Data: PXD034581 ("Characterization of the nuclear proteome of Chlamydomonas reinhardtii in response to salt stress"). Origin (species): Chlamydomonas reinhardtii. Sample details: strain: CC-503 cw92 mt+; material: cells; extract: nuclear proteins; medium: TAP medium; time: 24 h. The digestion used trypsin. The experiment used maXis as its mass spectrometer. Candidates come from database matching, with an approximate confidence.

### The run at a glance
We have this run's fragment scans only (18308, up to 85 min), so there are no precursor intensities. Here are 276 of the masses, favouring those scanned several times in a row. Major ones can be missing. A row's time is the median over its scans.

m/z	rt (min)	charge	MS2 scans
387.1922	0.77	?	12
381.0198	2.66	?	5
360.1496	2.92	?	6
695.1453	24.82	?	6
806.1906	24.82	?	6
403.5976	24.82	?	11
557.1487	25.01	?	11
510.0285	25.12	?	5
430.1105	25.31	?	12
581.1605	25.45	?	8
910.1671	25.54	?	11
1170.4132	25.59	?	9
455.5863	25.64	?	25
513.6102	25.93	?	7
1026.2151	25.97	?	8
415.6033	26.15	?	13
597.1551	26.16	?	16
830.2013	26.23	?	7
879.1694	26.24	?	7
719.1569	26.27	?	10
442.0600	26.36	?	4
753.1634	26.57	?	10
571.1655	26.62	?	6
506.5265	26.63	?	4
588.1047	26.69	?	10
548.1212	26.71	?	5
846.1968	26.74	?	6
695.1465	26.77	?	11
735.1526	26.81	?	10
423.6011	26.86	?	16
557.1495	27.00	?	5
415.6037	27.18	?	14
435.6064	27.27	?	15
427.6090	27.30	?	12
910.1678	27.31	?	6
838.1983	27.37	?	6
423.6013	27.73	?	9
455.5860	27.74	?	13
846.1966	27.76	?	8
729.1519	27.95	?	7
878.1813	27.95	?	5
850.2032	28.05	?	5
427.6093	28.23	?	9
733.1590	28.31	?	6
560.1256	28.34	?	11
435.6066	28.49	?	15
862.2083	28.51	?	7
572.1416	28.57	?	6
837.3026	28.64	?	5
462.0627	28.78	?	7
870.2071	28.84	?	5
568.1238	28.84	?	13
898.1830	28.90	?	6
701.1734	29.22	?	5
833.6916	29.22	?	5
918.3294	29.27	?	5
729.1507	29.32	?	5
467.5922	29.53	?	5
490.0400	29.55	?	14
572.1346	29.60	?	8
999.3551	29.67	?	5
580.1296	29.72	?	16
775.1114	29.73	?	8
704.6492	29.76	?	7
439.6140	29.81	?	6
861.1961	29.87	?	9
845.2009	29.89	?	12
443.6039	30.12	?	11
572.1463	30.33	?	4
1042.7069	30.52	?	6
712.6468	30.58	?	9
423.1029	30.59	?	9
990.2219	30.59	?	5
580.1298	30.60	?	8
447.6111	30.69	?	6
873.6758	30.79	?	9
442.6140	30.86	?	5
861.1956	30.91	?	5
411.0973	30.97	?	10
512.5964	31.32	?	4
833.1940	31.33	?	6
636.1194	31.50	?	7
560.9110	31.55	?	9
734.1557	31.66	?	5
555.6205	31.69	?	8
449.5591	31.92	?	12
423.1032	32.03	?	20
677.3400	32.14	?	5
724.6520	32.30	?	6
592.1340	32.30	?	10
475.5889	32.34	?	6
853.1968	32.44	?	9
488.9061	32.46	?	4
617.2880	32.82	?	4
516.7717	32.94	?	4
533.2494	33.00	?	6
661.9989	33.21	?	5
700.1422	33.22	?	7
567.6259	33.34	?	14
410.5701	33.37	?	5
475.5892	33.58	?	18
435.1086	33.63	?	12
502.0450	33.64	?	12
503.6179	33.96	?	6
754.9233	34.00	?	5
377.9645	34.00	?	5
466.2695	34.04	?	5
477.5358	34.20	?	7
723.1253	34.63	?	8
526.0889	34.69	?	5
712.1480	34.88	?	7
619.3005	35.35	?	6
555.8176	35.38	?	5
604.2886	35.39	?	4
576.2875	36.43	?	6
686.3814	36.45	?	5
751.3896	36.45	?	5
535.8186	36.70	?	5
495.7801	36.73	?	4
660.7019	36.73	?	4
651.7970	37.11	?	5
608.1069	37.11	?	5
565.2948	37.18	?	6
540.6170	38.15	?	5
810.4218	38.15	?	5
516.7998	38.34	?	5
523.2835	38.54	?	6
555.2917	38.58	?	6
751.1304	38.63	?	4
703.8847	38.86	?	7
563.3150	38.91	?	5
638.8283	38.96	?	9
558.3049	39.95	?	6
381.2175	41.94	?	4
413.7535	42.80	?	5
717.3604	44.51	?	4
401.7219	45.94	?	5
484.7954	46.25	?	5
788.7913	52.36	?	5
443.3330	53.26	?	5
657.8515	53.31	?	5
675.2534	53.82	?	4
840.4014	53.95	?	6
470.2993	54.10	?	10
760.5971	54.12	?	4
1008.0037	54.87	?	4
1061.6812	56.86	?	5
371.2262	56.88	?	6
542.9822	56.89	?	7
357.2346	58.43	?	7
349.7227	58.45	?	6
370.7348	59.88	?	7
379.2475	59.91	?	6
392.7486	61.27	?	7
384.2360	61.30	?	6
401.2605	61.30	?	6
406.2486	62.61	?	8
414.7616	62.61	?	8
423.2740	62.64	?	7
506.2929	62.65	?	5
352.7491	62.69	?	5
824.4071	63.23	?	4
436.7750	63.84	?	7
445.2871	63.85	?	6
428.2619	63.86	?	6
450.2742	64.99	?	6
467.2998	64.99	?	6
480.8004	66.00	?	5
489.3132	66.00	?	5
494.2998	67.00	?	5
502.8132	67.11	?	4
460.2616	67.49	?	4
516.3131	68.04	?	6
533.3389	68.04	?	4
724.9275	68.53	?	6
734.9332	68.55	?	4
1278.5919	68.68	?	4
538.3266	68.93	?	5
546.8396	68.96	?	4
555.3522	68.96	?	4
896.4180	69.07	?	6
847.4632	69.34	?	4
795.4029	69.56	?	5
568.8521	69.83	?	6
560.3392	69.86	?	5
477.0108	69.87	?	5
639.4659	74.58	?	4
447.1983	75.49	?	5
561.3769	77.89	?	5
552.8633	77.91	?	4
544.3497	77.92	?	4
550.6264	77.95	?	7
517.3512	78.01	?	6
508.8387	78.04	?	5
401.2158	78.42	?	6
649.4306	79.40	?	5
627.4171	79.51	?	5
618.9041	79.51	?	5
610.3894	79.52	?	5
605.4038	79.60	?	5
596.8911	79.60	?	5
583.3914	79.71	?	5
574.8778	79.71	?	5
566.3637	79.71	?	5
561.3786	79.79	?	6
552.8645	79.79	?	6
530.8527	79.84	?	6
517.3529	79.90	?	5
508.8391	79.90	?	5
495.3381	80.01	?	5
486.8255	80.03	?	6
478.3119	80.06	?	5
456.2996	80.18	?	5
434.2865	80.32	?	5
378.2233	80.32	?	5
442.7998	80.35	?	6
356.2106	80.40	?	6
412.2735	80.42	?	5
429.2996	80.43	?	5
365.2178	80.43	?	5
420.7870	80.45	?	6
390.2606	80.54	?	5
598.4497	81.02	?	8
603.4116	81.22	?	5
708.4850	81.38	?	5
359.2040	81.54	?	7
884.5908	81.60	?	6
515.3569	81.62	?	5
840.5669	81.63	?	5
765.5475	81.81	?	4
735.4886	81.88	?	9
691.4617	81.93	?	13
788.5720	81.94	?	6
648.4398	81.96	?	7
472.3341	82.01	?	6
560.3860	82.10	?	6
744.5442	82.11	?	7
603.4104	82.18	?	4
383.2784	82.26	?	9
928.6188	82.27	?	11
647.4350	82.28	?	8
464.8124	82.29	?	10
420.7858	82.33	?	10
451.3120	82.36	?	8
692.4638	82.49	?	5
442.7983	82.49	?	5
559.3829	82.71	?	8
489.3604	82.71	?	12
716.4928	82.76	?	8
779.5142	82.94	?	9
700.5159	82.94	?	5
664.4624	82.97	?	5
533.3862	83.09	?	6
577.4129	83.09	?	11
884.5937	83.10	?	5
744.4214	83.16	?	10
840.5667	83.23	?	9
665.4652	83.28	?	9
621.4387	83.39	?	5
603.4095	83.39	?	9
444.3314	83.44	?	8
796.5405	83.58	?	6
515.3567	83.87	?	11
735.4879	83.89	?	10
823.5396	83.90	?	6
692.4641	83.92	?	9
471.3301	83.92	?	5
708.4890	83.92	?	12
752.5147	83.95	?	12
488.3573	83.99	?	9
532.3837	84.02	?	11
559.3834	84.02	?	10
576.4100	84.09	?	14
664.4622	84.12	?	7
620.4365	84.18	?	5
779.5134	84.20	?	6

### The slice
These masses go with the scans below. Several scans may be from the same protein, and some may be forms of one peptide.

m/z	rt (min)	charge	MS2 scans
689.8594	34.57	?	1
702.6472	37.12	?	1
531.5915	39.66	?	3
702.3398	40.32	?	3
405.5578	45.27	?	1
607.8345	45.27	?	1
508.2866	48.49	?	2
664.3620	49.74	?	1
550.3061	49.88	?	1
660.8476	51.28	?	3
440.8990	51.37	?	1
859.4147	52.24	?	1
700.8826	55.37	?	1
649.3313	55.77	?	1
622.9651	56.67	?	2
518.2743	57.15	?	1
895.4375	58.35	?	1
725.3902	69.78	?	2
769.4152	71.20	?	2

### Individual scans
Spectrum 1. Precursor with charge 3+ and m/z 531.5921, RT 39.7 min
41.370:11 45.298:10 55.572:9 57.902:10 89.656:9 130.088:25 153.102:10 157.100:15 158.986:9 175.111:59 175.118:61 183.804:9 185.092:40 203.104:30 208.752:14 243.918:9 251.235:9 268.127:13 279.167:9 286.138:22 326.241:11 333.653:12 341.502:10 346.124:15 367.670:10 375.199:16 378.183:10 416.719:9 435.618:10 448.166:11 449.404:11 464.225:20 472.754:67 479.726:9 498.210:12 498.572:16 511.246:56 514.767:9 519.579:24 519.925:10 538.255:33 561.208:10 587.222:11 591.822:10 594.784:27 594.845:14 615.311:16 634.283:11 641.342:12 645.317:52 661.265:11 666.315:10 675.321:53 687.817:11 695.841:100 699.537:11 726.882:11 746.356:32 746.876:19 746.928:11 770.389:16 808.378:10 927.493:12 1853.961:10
Match: TTTTEDLRHYAER
Probability: 99%
Not ruled out: none
Protein: RRM domain-containing protein (CHLRE_01g038650v5, A0A2K3E780)
Ions assigned: 695.841 -> y11 2+, 472.754 -> y7 2+, 175.118 -> y1, 175.111 -> a2, 675.321 -> y5, 645.317 -> b11 2+, 185.092 -> b2-H2O, 538.255 -> y4, 746.356 -> y12 2+, 203.104 -> b2, 594.784 -> y9 2+, 286.138 -> b3-H2O, 464.225 -> y11 3+, 375.199 -> y3, 346.124 -> internal TED, 927.493 -> y7-NH3

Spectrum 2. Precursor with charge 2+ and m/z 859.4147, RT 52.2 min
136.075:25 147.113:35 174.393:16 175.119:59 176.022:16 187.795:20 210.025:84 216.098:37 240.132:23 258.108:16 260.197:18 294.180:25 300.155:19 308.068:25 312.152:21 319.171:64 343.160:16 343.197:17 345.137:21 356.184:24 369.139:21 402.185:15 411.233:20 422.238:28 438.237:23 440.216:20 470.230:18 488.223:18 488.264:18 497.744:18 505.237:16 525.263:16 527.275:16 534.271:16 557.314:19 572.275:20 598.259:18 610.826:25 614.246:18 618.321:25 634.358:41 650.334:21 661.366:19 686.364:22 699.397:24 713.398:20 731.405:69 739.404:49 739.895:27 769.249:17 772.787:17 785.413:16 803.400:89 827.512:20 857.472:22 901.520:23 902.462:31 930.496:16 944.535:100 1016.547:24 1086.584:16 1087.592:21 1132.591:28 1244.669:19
Match: SQEESAALVGQLADSGR
Probability: 99%
Not ruled out: none
Protein: Uncharacterized protein (CHLRE_01g005813v5, A0A2K3E526)
Ions assigned: 803.400 -> y8, 319.171 -> y3, 175.119 -> y1, 216.098 -> b2, 902.462 -> y9, 618.321 -> y6, 1087.592 -> y11 isotope, 345.137 -> b3, 1244.669 -> y13, 300.155 -> internal LAD, 614.246 -> b6-H2O, 343.197 -> internal SAAL, 505.237 -> y5, 1086.584 -> y11

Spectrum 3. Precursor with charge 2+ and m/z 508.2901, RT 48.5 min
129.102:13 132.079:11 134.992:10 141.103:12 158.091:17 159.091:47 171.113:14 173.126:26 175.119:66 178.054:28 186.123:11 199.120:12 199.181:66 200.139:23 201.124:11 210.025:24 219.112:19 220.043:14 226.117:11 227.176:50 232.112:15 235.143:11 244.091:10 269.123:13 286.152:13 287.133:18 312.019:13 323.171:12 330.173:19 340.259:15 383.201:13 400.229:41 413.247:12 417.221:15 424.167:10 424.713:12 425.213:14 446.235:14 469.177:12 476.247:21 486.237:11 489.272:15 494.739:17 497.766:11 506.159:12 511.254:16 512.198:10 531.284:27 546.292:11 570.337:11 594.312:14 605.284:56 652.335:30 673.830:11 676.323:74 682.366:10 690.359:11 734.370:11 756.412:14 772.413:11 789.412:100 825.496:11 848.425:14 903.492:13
Match: LLLAEEATR
Probability: 99%
Not ruled out: none
Protein: Uncharacterized protein (CHLRE_01g005813v5, A0A2K3E526)
Ions assigned: 789.412 -> y7, 676.323 -> y6, 199.181 -> a2, 175.119 -> y1, 605.284 -> y5, 227.176 -> b2, 476.247 -> y4, 330.173 -> y3-NH3, 158.091 -> y1-NH3, 340.259 -> b3

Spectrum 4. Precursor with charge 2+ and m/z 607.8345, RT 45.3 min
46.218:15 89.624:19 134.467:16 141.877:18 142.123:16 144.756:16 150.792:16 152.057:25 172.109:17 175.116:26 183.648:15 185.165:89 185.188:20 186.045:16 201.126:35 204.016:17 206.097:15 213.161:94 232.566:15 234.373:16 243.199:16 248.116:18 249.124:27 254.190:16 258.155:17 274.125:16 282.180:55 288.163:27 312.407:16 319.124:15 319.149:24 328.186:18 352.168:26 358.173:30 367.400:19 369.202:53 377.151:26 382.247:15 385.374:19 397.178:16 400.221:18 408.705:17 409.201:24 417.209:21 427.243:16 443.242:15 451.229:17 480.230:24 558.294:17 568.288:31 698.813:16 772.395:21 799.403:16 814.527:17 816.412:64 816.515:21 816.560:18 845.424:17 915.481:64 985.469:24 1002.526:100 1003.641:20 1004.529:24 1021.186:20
Match: VISVTFAQHGR
Probability: 99%
Not ruled out: none
Protein: RRM domain-containing protein (CHLRE_01g038650v5, A0A2K3E780)
Ions assigned: 1002.526 -> y9, 213.161 -> b2, 185.165 -> a2, 816.412 -> y7, 915.481 -> y8, 282.180 -> b3-H2O, 369.202 -> y3, 568.288 -> y5, 249.124 -> internal TF, 175.116 -> y1, 352.168 -> y3-NH3, 480.230 -> y4-NH3, 985.469 -> y9-NH3, 408.705 -> y7 2+, 558.294 -> y10 2+

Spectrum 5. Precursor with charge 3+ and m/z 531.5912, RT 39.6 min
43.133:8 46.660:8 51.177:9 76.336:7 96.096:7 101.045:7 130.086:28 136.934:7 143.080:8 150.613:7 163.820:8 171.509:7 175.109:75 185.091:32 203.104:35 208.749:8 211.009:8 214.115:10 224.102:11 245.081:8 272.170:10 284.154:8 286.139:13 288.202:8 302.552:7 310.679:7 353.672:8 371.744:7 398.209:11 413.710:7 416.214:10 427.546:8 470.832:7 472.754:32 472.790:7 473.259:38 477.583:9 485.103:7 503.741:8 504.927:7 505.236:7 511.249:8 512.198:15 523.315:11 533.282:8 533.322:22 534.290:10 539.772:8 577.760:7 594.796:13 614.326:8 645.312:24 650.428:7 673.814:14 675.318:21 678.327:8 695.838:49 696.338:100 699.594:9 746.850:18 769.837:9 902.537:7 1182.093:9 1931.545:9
The same precursor as scan 1 and at about the same time. Shared peaks include that scan's b2, b11 2+, y5, y7 2+, y9 2+ and y11 2+.
Match: TTTTEDLRHYAER
Probability: 99%
Not ruled out: none
Protein: RRM domain-containing protein (CHLRE_01g038650v5, A0A2K3E780)
Ions assigned: 175.109 -> a2, 695.838 -> y11 2+, 473.259 -> y7 2+ isotope, 203.104 -> b2, 472.754 -> y7 2+, 185.091 -> b2-H2O, 645.312 -> b11 2+, 675.318 -> y5, 594.796 -> y9 2+, 286.139 -> b3-H2O, 416.214 -> y6 2+

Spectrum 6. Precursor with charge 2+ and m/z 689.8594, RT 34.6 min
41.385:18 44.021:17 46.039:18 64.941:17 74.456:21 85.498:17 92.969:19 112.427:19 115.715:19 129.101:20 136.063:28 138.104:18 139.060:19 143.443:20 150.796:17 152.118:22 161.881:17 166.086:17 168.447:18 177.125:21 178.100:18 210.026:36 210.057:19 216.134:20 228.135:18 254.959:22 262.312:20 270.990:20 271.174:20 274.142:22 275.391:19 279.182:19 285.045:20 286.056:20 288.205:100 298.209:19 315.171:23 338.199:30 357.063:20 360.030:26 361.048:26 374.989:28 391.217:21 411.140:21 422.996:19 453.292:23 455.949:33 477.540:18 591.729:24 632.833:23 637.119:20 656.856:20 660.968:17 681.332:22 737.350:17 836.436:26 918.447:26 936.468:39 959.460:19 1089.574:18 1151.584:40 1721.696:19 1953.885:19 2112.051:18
Match: NLSKTTTTEDLR
Probability: 70%
Not ruled out: none
Protein: RRM domain-containing protein (CHLRE_01g038650v5, A0A2K3E780), if the peptide is right
Ions assigned: 288.205 -> y2, 1151.584 -> y10, 936.468 -> y8, 918.447 -> y8-H2O, 315.171 -> b3, 632.833 -> y11 2+, 271.174 -> y2-NH3, 959.460 -> b9-NH3, 228.135 -> b2

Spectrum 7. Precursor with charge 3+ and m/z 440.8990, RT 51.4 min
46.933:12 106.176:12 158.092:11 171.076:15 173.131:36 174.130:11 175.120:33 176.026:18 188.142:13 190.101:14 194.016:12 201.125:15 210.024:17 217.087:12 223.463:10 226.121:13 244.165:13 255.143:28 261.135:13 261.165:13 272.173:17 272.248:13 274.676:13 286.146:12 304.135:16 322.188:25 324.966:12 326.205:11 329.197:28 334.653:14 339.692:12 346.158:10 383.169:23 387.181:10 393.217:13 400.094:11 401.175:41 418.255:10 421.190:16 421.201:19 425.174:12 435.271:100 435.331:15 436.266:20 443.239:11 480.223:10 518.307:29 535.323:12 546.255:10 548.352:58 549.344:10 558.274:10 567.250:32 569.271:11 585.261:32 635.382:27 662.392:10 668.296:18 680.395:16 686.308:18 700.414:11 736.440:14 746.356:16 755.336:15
Match: ERDPSTSLLFR
Probability: 99%
Not ruled out: none
Protein: RRM domain-containing protein (CHLRE_01g038650v5, A0A2K3E780)
Ions assigned: 435.271 -> y3, 548.352 -> y4, 401.175 -> b3, 175.120 -> y1, 567.250 -> b5-H2O, 585.261 -> b5, 635.382 -> y5, 322.188 -> y2, 383.169 -> b3-H2O, 686.308 -> b6, 668.296 -> b6-H2O, 755.336 -> b7-H2O, 334.653 -> b6-H2O 2+, 736.440 -> y6, 274.676 -> y4 2+, 286.146 -> b2, 158.092 -> y1-NH3, 480.223 -> b4-H2O, 387.181 -> b7 2+

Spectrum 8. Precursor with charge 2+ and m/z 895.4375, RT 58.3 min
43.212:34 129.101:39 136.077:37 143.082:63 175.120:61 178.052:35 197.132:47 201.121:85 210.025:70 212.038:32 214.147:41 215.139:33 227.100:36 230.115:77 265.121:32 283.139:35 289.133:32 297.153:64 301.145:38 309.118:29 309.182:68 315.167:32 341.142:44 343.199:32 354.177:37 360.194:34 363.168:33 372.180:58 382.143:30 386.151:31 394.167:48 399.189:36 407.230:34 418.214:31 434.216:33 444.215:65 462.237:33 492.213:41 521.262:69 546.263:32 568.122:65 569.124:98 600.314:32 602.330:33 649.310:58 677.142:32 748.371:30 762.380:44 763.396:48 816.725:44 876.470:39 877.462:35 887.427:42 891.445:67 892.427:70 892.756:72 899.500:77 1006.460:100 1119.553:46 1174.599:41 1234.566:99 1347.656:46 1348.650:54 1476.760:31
Match: AAATQIDLDELQSQMR
Probability: 99%
Not ruled out: none
Protein: Uncharacterized protein (CHLRE_01g005813v5, A0A2K3E526)
Ions assigned: 1006.460 -> y8, 1234.566 -> y10, 891.445 -> y7, 297.153 -> b4-H2O, 143.082 -> b2, 175.120 -> y1, 649.310 -> y5, 1348.650 -> y11 isotope, 1119.553 -> y9, 1347.656 -> y11, 762.380 -> y6, 434.216 -> y3, 343.199 -> internal TQI, 289.133 -> y2-NH3, 315.167 -> b4

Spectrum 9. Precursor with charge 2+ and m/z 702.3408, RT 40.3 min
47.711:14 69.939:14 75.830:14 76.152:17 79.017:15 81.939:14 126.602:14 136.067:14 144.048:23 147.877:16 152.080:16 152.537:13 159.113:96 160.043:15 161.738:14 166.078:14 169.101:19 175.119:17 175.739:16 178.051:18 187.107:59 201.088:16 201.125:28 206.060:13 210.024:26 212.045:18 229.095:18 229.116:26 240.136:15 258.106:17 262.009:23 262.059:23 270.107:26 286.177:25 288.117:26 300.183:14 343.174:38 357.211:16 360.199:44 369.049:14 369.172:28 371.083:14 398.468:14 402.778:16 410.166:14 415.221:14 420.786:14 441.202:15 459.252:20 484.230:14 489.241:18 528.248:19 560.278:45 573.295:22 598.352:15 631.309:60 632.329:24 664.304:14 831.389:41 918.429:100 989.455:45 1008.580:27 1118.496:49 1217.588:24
Match: SVVEASEAAAEQGR
Probability: 99%
Not ruled out: none
Protein: Uncharacterized protein (CHLRE_01g005813v5, A0A2K3E526)
Ions assigned: 918.429 -> y9, 159.113 -> a2, 631.309 -> y6, 187.107 -> b2, 1118.496 -> y11, 560.278 -> y5, 989.455 -> y10, 360.199 -> y3, 831.389 -> y8, 343.174 -> y3-NH3, 201.125 -> internal VE-CO, 229.116 -> internal VE, 270.107 -> internal EAS-H2O, 288.117 -> internal EAS, 286.177 -> b3, 1217.588 -> y12, 573.295 -> b6, 489.241 -> y4, 175.119 -> y1, 258.106 -> internal EQ, 201.088 -> internal EA, 415.221 -> b4

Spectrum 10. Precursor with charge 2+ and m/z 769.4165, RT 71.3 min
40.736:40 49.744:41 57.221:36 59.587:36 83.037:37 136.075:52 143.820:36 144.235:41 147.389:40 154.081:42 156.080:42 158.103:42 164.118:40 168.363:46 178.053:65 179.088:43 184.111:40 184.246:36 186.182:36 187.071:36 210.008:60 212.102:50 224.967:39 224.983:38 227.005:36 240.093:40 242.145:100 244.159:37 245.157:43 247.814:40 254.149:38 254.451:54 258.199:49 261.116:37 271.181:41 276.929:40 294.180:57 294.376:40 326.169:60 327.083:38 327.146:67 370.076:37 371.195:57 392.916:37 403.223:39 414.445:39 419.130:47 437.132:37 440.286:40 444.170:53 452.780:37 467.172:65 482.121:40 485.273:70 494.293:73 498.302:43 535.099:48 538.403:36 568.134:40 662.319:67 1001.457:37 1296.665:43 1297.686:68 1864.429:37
Match: unidentified

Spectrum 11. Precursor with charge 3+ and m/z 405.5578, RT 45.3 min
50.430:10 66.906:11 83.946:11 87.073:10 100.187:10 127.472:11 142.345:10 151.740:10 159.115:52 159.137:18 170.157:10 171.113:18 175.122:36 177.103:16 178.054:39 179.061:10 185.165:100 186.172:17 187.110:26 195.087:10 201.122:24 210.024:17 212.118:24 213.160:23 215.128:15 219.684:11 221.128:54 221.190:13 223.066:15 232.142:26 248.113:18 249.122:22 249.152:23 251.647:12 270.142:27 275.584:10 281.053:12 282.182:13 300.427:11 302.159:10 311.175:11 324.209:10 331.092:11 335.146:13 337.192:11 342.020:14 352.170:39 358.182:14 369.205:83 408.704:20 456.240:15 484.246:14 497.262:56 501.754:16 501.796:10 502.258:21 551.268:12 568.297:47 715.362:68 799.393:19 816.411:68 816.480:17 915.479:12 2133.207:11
The same neutral mass as scan 4, in a different charge state and at about the same time. Shared peaks include that scan's b2, y1, y3, y5, y7, y7 2+ and y8.
Match: VISVTFAQHGR
Probability: 99%
Not ruled out: none
Protein: RRM domain-containing protein (CHLRE_01g038650v5, A0A2K3E780)
Ions assigned: 185.165 -> a2, 369.205 -> y3, 816.411 -> y7, 715.362 -> y6, 497.262 -> y4, 221.128 -> internal TF-CO, 568.297 -> y5, 352.170 -> y3-NH3, 175.122 -> y1, 232.142 -> y2, 201.122 -> internal IS, 213.160 -> b2, 249.122 -> internal TF, 408.704 -> y7 2+, 799.393 -> y7-NH3, 501.754 -> y9 2+, 358.182 -> y6 2+, 282.182 -> b3-H2O, 551.268 -> y5-NH3, 915.479 -> y8, 195.087 -> internal HG

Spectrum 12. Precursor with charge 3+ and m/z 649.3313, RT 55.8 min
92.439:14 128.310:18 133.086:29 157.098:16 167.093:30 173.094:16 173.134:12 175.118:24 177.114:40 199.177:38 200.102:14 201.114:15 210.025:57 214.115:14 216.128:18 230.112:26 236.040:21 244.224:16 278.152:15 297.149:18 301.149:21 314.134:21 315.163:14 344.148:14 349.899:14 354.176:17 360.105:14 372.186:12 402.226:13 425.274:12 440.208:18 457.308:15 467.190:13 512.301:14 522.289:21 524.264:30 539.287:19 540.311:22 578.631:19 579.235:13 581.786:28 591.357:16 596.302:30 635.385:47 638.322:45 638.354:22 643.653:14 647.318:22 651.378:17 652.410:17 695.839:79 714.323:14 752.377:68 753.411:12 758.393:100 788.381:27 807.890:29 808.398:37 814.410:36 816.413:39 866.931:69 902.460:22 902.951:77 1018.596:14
Match: AAATQIDLDELQSQMRR
Probability: 99%
Not ruled out: none
Protein: Uncharacterized protein (CHLRE_01g005813v5, A0A2K3E526)
Ions assigned: 695.839 -> y11 2+, 866.931 -> y14 2+, 752.377 -> y12 2+, 638.322 -> y10 2+, 816.413 -> y13 2+, 808.398 -> y13-NH3 2+ isotope, 524.264 -> y8 2+, 807.890 -> y13-NH3 2+, 581.786 -> y9 2+, 788.381 -> y6-NH3, 175.118 -> y1, 902.460 -> y15 2+, 301.149 -> internal ATQ, 539.287 -> b6-NH3, 297.149 -> b4-H2O, 214.115 -> b3, 315.163 -> b4, 643.653 -> prec-NH3 3+, 372.186 -> internal AATQ

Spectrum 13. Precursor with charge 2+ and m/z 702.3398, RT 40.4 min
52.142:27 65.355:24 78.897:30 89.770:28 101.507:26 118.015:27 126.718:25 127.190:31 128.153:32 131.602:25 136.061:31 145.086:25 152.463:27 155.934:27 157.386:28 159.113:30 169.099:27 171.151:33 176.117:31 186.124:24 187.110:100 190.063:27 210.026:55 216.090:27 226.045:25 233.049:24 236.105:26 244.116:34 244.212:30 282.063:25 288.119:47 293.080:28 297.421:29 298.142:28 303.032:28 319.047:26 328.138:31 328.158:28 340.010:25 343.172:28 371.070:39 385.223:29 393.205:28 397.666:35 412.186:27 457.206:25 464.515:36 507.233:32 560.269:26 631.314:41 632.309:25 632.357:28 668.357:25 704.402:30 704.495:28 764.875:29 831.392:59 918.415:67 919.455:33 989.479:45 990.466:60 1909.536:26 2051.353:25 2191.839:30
The same precursor as scan 9 and at about the same time. Recurring here: that scan's b2, y5, y6, y8 and y9.
Match: SVVEASEAAAEQGR
Probability: 90%
Not ruled out: none
Protein: Uncharacterized protein (CHLRE_01g005813v5, A0A2K3E526)
Ions assigned: 187.110 -> b2, 918.415 -> y9, 831.392 -> y8, 288.119 -> internal EAS, 989.479 -> y10, 631.314 -> y6, 159.113 -> a2, 343.172 -> y3-NH3, 169.099 -> b2-H2O, 560.269 -> y5

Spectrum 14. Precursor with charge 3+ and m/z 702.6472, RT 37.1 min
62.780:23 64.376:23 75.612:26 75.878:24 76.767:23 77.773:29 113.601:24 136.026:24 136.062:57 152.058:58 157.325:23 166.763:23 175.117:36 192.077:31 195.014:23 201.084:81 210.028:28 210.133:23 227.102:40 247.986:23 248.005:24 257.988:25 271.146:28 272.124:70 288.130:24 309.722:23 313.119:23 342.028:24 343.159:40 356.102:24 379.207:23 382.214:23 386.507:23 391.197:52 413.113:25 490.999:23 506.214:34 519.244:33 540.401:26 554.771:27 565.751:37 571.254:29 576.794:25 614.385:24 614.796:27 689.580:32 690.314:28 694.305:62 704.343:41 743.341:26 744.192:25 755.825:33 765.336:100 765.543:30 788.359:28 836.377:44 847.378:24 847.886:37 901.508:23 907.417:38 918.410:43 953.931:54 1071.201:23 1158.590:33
Match: AEAAANAERAEDAAASTDSER
Probability: 99%
Not ruled out: none
Protein: Uncharacterized protein (CHLRE_01g005813v5, A0A2K3E526)
Ions assigned: 765.336 -> y7, 201.084 -> b2, 272.124 -> b3, 694.305 -> y6, 391.197 -> y3, 836.377 -> y8, 343.159 -> b4, 907.417 -> y9, 175.117 -> y1, 506.214 -> y4

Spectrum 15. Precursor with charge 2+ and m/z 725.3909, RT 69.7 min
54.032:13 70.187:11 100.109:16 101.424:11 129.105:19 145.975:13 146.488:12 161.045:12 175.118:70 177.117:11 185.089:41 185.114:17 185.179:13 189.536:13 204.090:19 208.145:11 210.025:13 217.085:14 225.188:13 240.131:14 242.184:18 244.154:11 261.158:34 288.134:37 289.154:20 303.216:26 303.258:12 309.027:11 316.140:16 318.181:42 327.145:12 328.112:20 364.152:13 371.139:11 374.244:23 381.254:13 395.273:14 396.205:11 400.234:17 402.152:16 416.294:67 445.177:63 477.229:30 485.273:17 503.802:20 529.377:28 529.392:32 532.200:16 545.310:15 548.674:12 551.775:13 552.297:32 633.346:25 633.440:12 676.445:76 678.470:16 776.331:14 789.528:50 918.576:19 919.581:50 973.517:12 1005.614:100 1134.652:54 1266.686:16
Match: [+42.0106]-AAMESELFLLKR
Probability: 99%
Not ruled out: none
Protein: Uncharacterized protein (CHLRE_01g005813v5, A0A2K3E526)
Ions assigned: 1005.614 -> y8, 676.445 -> y5, 175.118 -> y1, 416.294 -> y3, 445.177 -> b4, 1134.652 -> y9, 789.528 -> y6, 185.089 -> b2, 288.134 -> a3, 261.158 -> internal LF, 477.229 -> internal SELF, 529.377 -> y4, 303.216 -> y2, 633.346 -> y10 2+, 374.244 -> internal LFL, 918.576 -> y7, 242.184 -> internal LK, 532.200 -> b5, 395.273 -> y6 2+

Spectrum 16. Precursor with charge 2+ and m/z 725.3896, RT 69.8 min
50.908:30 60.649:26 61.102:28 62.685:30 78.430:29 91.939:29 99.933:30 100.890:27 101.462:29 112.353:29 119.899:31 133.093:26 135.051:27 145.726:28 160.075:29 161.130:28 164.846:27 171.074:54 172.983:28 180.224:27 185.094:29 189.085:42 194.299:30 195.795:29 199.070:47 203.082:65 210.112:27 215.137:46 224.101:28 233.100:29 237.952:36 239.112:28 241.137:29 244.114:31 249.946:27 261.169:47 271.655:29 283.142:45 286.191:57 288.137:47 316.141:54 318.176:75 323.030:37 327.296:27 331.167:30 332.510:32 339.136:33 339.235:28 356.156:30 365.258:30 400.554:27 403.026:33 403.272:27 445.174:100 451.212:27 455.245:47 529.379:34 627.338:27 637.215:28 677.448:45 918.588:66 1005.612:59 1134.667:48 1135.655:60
The same precursor as scan 15 and at about the same time. The peaks in common include scan 15's b2, b4, y4, y7, y8 and y9.
Match: [+42.0106]-AAMESELFLLKR
Probability: 90%
Not ruled out: none
Protein: Uncharacterized protein (CHLRE_01g005813v5, A0A2K3E526)
Ions assigned: 445.174 -> b4, 918.588 -> y7, 1005.612 -> y8, 286.191 -> y2-NH3, 1134.667 -> y9, 288.137 -> a3, 529.379 -> y4, 185.094 -> b2

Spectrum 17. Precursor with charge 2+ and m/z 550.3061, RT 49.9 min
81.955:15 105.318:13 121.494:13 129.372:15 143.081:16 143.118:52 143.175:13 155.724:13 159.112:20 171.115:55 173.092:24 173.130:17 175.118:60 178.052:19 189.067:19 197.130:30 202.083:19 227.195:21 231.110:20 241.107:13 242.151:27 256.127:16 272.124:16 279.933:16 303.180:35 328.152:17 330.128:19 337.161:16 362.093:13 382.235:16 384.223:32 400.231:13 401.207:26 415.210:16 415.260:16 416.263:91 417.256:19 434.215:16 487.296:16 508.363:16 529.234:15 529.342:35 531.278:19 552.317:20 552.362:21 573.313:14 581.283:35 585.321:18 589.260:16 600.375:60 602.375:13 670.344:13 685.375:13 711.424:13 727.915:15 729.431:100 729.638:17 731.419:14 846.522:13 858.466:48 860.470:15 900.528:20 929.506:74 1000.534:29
Match: VAAEEALLGAR
Probability: 99%
Not ruled out: none
Protein: Uncharacterized protein (CHLRE_01g005813v5, A0A2K3E526)
Ions assigned: 729.431 -> y7, 416.263 -> y4, 929.506 -> y9, 175.118 -> y1, 600.375 -> y6, 171.115 -> b2, 143.118 -> a2, 858.466 -> y8, 303.180 -> y3, 529.342 -> y5, 1000.534 -> y10, 242.151 -> b3, 330.128 -> internal AEE, 143.081 -> internal AA, 272.124 -> internal AAE, 711.424 -> y7-H2O

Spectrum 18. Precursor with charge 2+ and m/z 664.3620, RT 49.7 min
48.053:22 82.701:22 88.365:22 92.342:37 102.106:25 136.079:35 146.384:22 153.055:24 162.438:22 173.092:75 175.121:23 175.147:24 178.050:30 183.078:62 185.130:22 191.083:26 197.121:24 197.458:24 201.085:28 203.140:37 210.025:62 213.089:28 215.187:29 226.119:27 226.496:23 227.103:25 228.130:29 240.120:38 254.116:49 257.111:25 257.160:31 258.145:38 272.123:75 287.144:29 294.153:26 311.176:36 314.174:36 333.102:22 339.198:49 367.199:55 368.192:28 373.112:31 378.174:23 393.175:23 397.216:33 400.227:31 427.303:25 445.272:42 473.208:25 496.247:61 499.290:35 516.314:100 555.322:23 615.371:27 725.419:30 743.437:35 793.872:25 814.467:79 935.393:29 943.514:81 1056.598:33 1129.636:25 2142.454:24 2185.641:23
Match: EAALEAQVAGLQK
Probability: 99%
Not ruled out: none
Protein: Uncharacterized protein (CHLRE_01g005813v5, A0A2K3E526)
Ions assigned: 516.314 -> y5, 943.514 -> y9, 814.467 -> y8, 173.092 -> a2, 272.123 -> b3, 183.078 -> b2-H2O, 496.247 -> b5-H2O, 367.199 -> b4-H2O, 254.116 -> b3-H2O, 445.272 -> y4, 258.145 -> y2-NH3, 499.290 -> y5-NH3, 743.437 -> y7, 1056.598 -> y10, 257.160 -> y2-H2O, 201.085 -> b2, 615.371 -> y6, 555.322 -> y11-H2O 2+

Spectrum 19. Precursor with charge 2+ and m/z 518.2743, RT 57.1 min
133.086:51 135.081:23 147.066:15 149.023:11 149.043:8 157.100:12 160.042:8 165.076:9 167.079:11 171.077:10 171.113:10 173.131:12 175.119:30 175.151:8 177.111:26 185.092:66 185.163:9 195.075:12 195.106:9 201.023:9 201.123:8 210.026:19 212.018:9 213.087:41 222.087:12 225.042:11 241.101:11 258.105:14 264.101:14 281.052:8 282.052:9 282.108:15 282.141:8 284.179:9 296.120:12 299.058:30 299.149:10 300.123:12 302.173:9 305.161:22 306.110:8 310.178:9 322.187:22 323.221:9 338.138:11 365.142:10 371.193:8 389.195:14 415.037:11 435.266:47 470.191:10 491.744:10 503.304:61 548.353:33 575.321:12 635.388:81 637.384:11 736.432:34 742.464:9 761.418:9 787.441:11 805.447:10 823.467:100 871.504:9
Against scan 7, the neutral mass is about 285.14 Da lighter. The peaks in common include scan 7's y1, y2, y4, y5 and y6.
Match: DPSTSLLFR
Probability: 99%
Not ruled out: none
Protein: RRM domain-containing protein (CHLRE_01g038650v5, A0A2K3E780)
Ions assigned: 823.467 -> y7, 635.388 -> y5, 185.092 -> a2, 213.087 -> b2, 736.432 -> y6, 548.353 -> y4, 175.119 -> y1, 305.161 -> y2-NH3, 322.187 -> y2, 282.108 -> b3-H2O, 195.075 -> b2-H2O, 470.191 -> b5-H2O, 302.173 -> internal TSL, 201.123 -> internal SL

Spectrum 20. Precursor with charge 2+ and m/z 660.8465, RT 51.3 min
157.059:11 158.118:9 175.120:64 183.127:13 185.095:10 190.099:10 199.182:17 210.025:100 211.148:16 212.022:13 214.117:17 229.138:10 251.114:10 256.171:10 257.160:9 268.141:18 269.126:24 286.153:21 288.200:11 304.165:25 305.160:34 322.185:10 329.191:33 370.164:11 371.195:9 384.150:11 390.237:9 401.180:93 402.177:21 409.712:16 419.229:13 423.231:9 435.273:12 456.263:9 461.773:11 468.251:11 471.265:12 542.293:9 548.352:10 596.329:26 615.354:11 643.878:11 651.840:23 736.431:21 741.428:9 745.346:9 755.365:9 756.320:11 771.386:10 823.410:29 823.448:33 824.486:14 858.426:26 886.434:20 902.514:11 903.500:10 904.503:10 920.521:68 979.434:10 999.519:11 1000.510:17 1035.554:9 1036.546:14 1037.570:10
The same neutral mass as scan 7, at another charge and at about the same time. Shared peaks include scan 7's b2, b3, y1, y2, y3, y4 and y6.
Match: ERDPSTSLLFR
Probability: 99%
Not ruled out: none
Protein: RRM domain-containing protein (CHLRE_01g038650v5, A0A2K3E780)
Ions assigned: 401.180 -> b3, 920.521 -> y8, 175.120 -> y1, 305.160 -> y2-NH3, 596.329 -> y10 2+, 269.126 -> b2-NH3, 651.840 -> prec-H2O 2+, 736.431 -> y6, 286.153 -> b2, 886.434 -> b8, 268.141 -> b2-H2O, 435.273 -> y3, 384.150 -> b3-NH3, 999.519 -> b9, 756.320 -> b7-NH3, 902.514 -> y8-H2O, 904.503 -> y8-NH3 isotope, 548.352 -> y4, 185.095 -> internal PS, 322.185 -> y2, 903.500 -> y8-NH3, 1035.554 -> y9

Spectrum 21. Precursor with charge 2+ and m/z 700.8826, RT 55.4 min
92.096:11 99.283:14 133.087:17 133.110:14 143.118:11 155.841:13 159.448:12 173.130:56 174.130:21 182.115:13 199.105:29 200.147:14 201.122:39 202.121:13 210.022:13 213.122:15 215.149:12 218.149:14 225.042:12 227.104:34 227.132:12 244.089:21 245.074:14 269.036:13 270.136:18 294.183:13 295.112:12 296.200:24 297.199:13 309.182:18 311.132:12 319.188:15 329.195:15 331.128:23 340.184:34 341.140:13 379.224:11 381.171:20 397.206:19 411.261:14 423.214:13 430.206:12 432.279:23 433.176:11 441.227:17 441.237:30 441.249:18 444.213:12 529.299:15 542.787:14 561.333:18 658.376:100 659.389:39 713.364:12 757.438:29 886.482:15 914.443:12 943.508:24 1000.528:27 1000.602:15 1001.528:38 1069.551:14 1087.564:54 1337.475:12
Match: LSLSGGEVPELTAK
Probability: 99%
Not ruled out: none
Protein: Uncharacterized protein (CHLRE_01g005813v5, A0A2K3E526)
Ions assigned: 658.376 -> y6, 173.130 -> a2, 1087.564 -> y11, 201.122 -> b2, 340.184 -> internal PEL, 757.438 -> y7, 1000.528 -> y10, 943.508 -> y9, 296.200 -> b3-H2O, 432.279 -> y4, 244.089 -> internal GGE, 561.333 -> y5, 886.482 -> y8, 218.149 -> y2, 1069.551 -> y11-H2O, 379.224 -> y7 2+

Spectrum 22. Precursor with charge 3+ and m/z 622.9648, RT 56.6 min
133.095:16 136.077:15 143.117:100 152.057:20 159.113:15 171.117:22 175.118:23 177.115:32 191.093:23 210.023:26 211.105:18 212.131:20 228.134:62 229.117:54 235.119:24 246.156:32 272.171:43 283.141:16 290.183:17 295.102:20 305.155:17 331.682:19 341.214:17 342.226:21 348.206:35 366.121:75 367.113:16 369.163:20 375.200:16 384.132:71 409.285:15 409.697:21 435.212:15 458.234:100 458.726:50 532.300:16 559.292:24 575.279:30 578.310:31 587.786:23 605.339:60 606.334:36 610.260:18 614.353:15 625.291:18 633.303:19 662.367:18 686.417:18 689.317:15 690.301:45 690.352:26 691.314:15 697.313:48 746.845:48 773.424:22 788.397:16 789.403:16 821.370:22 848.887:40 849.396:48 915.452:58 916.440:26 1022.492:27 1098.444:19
Match: GLGFVEFSDPKDAEEAR
Probability: 99%
Not ruled out: none
Protein: RRM domain-containing protein (CHLRE_01g038650v5, A0A2K3E780)
Ions assigned: 458.234 -> y8 2+, 143.117 -> a2, 228.134 -> b3, 915.452 -> y8, 697.313 -> y12 2+, 849.396 -> y15 2+ isotope, 746.845 -> b14 2+, 690.301 -> y6, 848.887 -> y15 2+, 246.156 -> y2, 575.279 -> y5, 175.118 -> y1, 409.697 -> y7 2+, 375.200 -> b4

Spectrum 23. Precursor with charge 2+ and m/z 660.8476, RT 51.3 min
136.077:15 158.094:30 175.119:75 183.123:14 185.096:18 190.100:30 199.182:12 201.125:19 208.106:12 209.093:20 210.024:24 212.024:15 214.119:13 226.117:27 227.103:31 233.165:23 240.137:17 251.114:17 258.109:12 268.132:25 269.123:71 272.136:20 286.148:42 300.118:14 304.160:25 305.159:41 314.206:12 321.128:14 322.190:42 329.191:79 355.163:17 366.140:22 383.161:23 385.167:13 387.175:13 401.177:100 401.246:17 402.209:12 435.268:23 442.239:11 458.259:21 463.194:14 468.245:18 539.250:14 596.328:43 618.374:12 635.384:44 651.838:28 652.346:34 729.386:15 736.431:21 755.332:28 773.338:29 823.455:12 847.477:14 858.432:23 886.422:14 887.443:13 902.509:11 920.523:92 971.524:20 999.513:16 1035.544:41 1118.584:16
Same precursor as scan 20 and at about the same time. The peaks in common include that scan's b9, y1, y2, y3, y6, y8, y9 and y10 2+.
Match: ERDPSTSLLFR
Probability: 99%
Not ruled out: none
Protein: RRM domain-containing protein (CHLRE_01g038650v5, A0A2K3E780)
Ions assigned: 401.177 -> b3, 920.523 -> y8, 175.119 -> y1, 269.123 -> b2-NH3, 635.384 -> y5, 596.328 -> y10 2+, 286.148 -> b2, 322.190 -> y2, 305.159 -> y2-NH3, 1035.544 -> y9, 652.346 -> prec-NH3 2+, 158.094 -> y1-NH3, 773.338 -> b7, 651.838 -> prec-H2O 2+, 755.332 -> b7-H2O, 858.432 -> a8, 383.161 -> b3-H2O, 435.268 -> y3, 736.431 -> y6, 272.136 -> internal RD, 999.513 -> b9, 300.118 -> internal DPS, 886.422 -> b8, 387.175 -> b7 2+, 823.455 -> y7, 314.206 -> internal SLL, 902.509 -> y8-H2O

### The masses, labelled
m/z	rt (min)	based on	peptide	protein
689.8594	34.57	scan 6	NLSKTTTTEDLR (uncertain)	RRM domain-containing protein (A0A2K3E780), if the peptide is right
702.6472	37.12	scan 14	AEAAANAERAEDAAASTDSER	Uncharacterized protein (A0A2K3E526)
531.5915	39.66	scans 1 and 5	TTTTEDLRHYAER	RRM domain-containing protein (A0A2K3E780)
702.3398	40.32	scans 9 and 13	SVVEASEAAAEQGR	Uncharacterized protein (A0A2K3E526)
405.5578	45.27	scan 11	VISVTFAQHGR	RRM domain-containing protein (A0A2K3E780)
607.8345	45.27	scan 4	VISVTFAQHGR	RRM domain-containing protein (A0A2K3E780)
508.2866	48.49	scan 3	LLLAEEATR	Uncharacterized protein (A0A2K3E526)
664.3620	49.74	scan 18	EAALEAQVAGLQK	Uncharacterized protein (A0A2K3E526)
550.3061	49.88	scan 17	VAAEEALLGAR	Uncharacterized protein (A0A2K3E526)
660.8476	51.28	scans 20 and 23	ERDPSTSLLFR	RRM domain-containing protein (A0A2K3E780)
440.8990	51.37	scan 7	ERDPSTSLLFR	RRM domain-containing protein (A0A2K3E780)
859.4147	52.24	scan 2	SQEESAALVGQLADSGR	Uncharacterized protein (A0A2K3E526)
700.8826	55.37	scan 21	LSLSGGEVPELTAK	Uncharacterized protein (A0A2K3E526)
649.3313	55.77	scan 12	AAATQIDLDELQSQMRR	Uncharacterized protein (A0A2K3E526)
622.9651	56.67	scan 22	GLGFVEFSDPKDAEEAR	RRM domain-containing protein (A0A2K3E780)
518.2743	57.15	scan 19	DPSTSLLFR	RRM domain-containing protein (A0A2K3E780)
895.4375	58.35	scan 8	AAATQIDLDELQSQMR	Uncharacterized protein (A0A2K3E526)
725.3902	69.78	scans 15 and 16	[+42.0106]-AAMESELFLLKR	Uncharacterized protein (A0A2K3E526)
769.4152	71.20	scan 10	no label	-

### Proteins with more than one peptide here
- Scans 1, 4, 5, 7, 11, 19, 20, 22 and 23: 5 peptides of RRM domain-containing protein (CHLRE_01g038650v5, A0A2K3E780). These scans cover residues 25-35, 40-52, 72-88 and 100-110 of its 271 residues. Scan 6 may belong here too.
- Scans 2, 3, 8, 9, 12, 13, 14, 15, 16, 17, 18 and 21: 10 peptides of Uncharacterized protein (CHLRE_01g005813v5, A0A2K3E526). These scans cover residues 2-13, 85-98, 120-128, 168-184, 208-218, 228-244, 297-310, 317-329 and 403-423 of its 662 residues.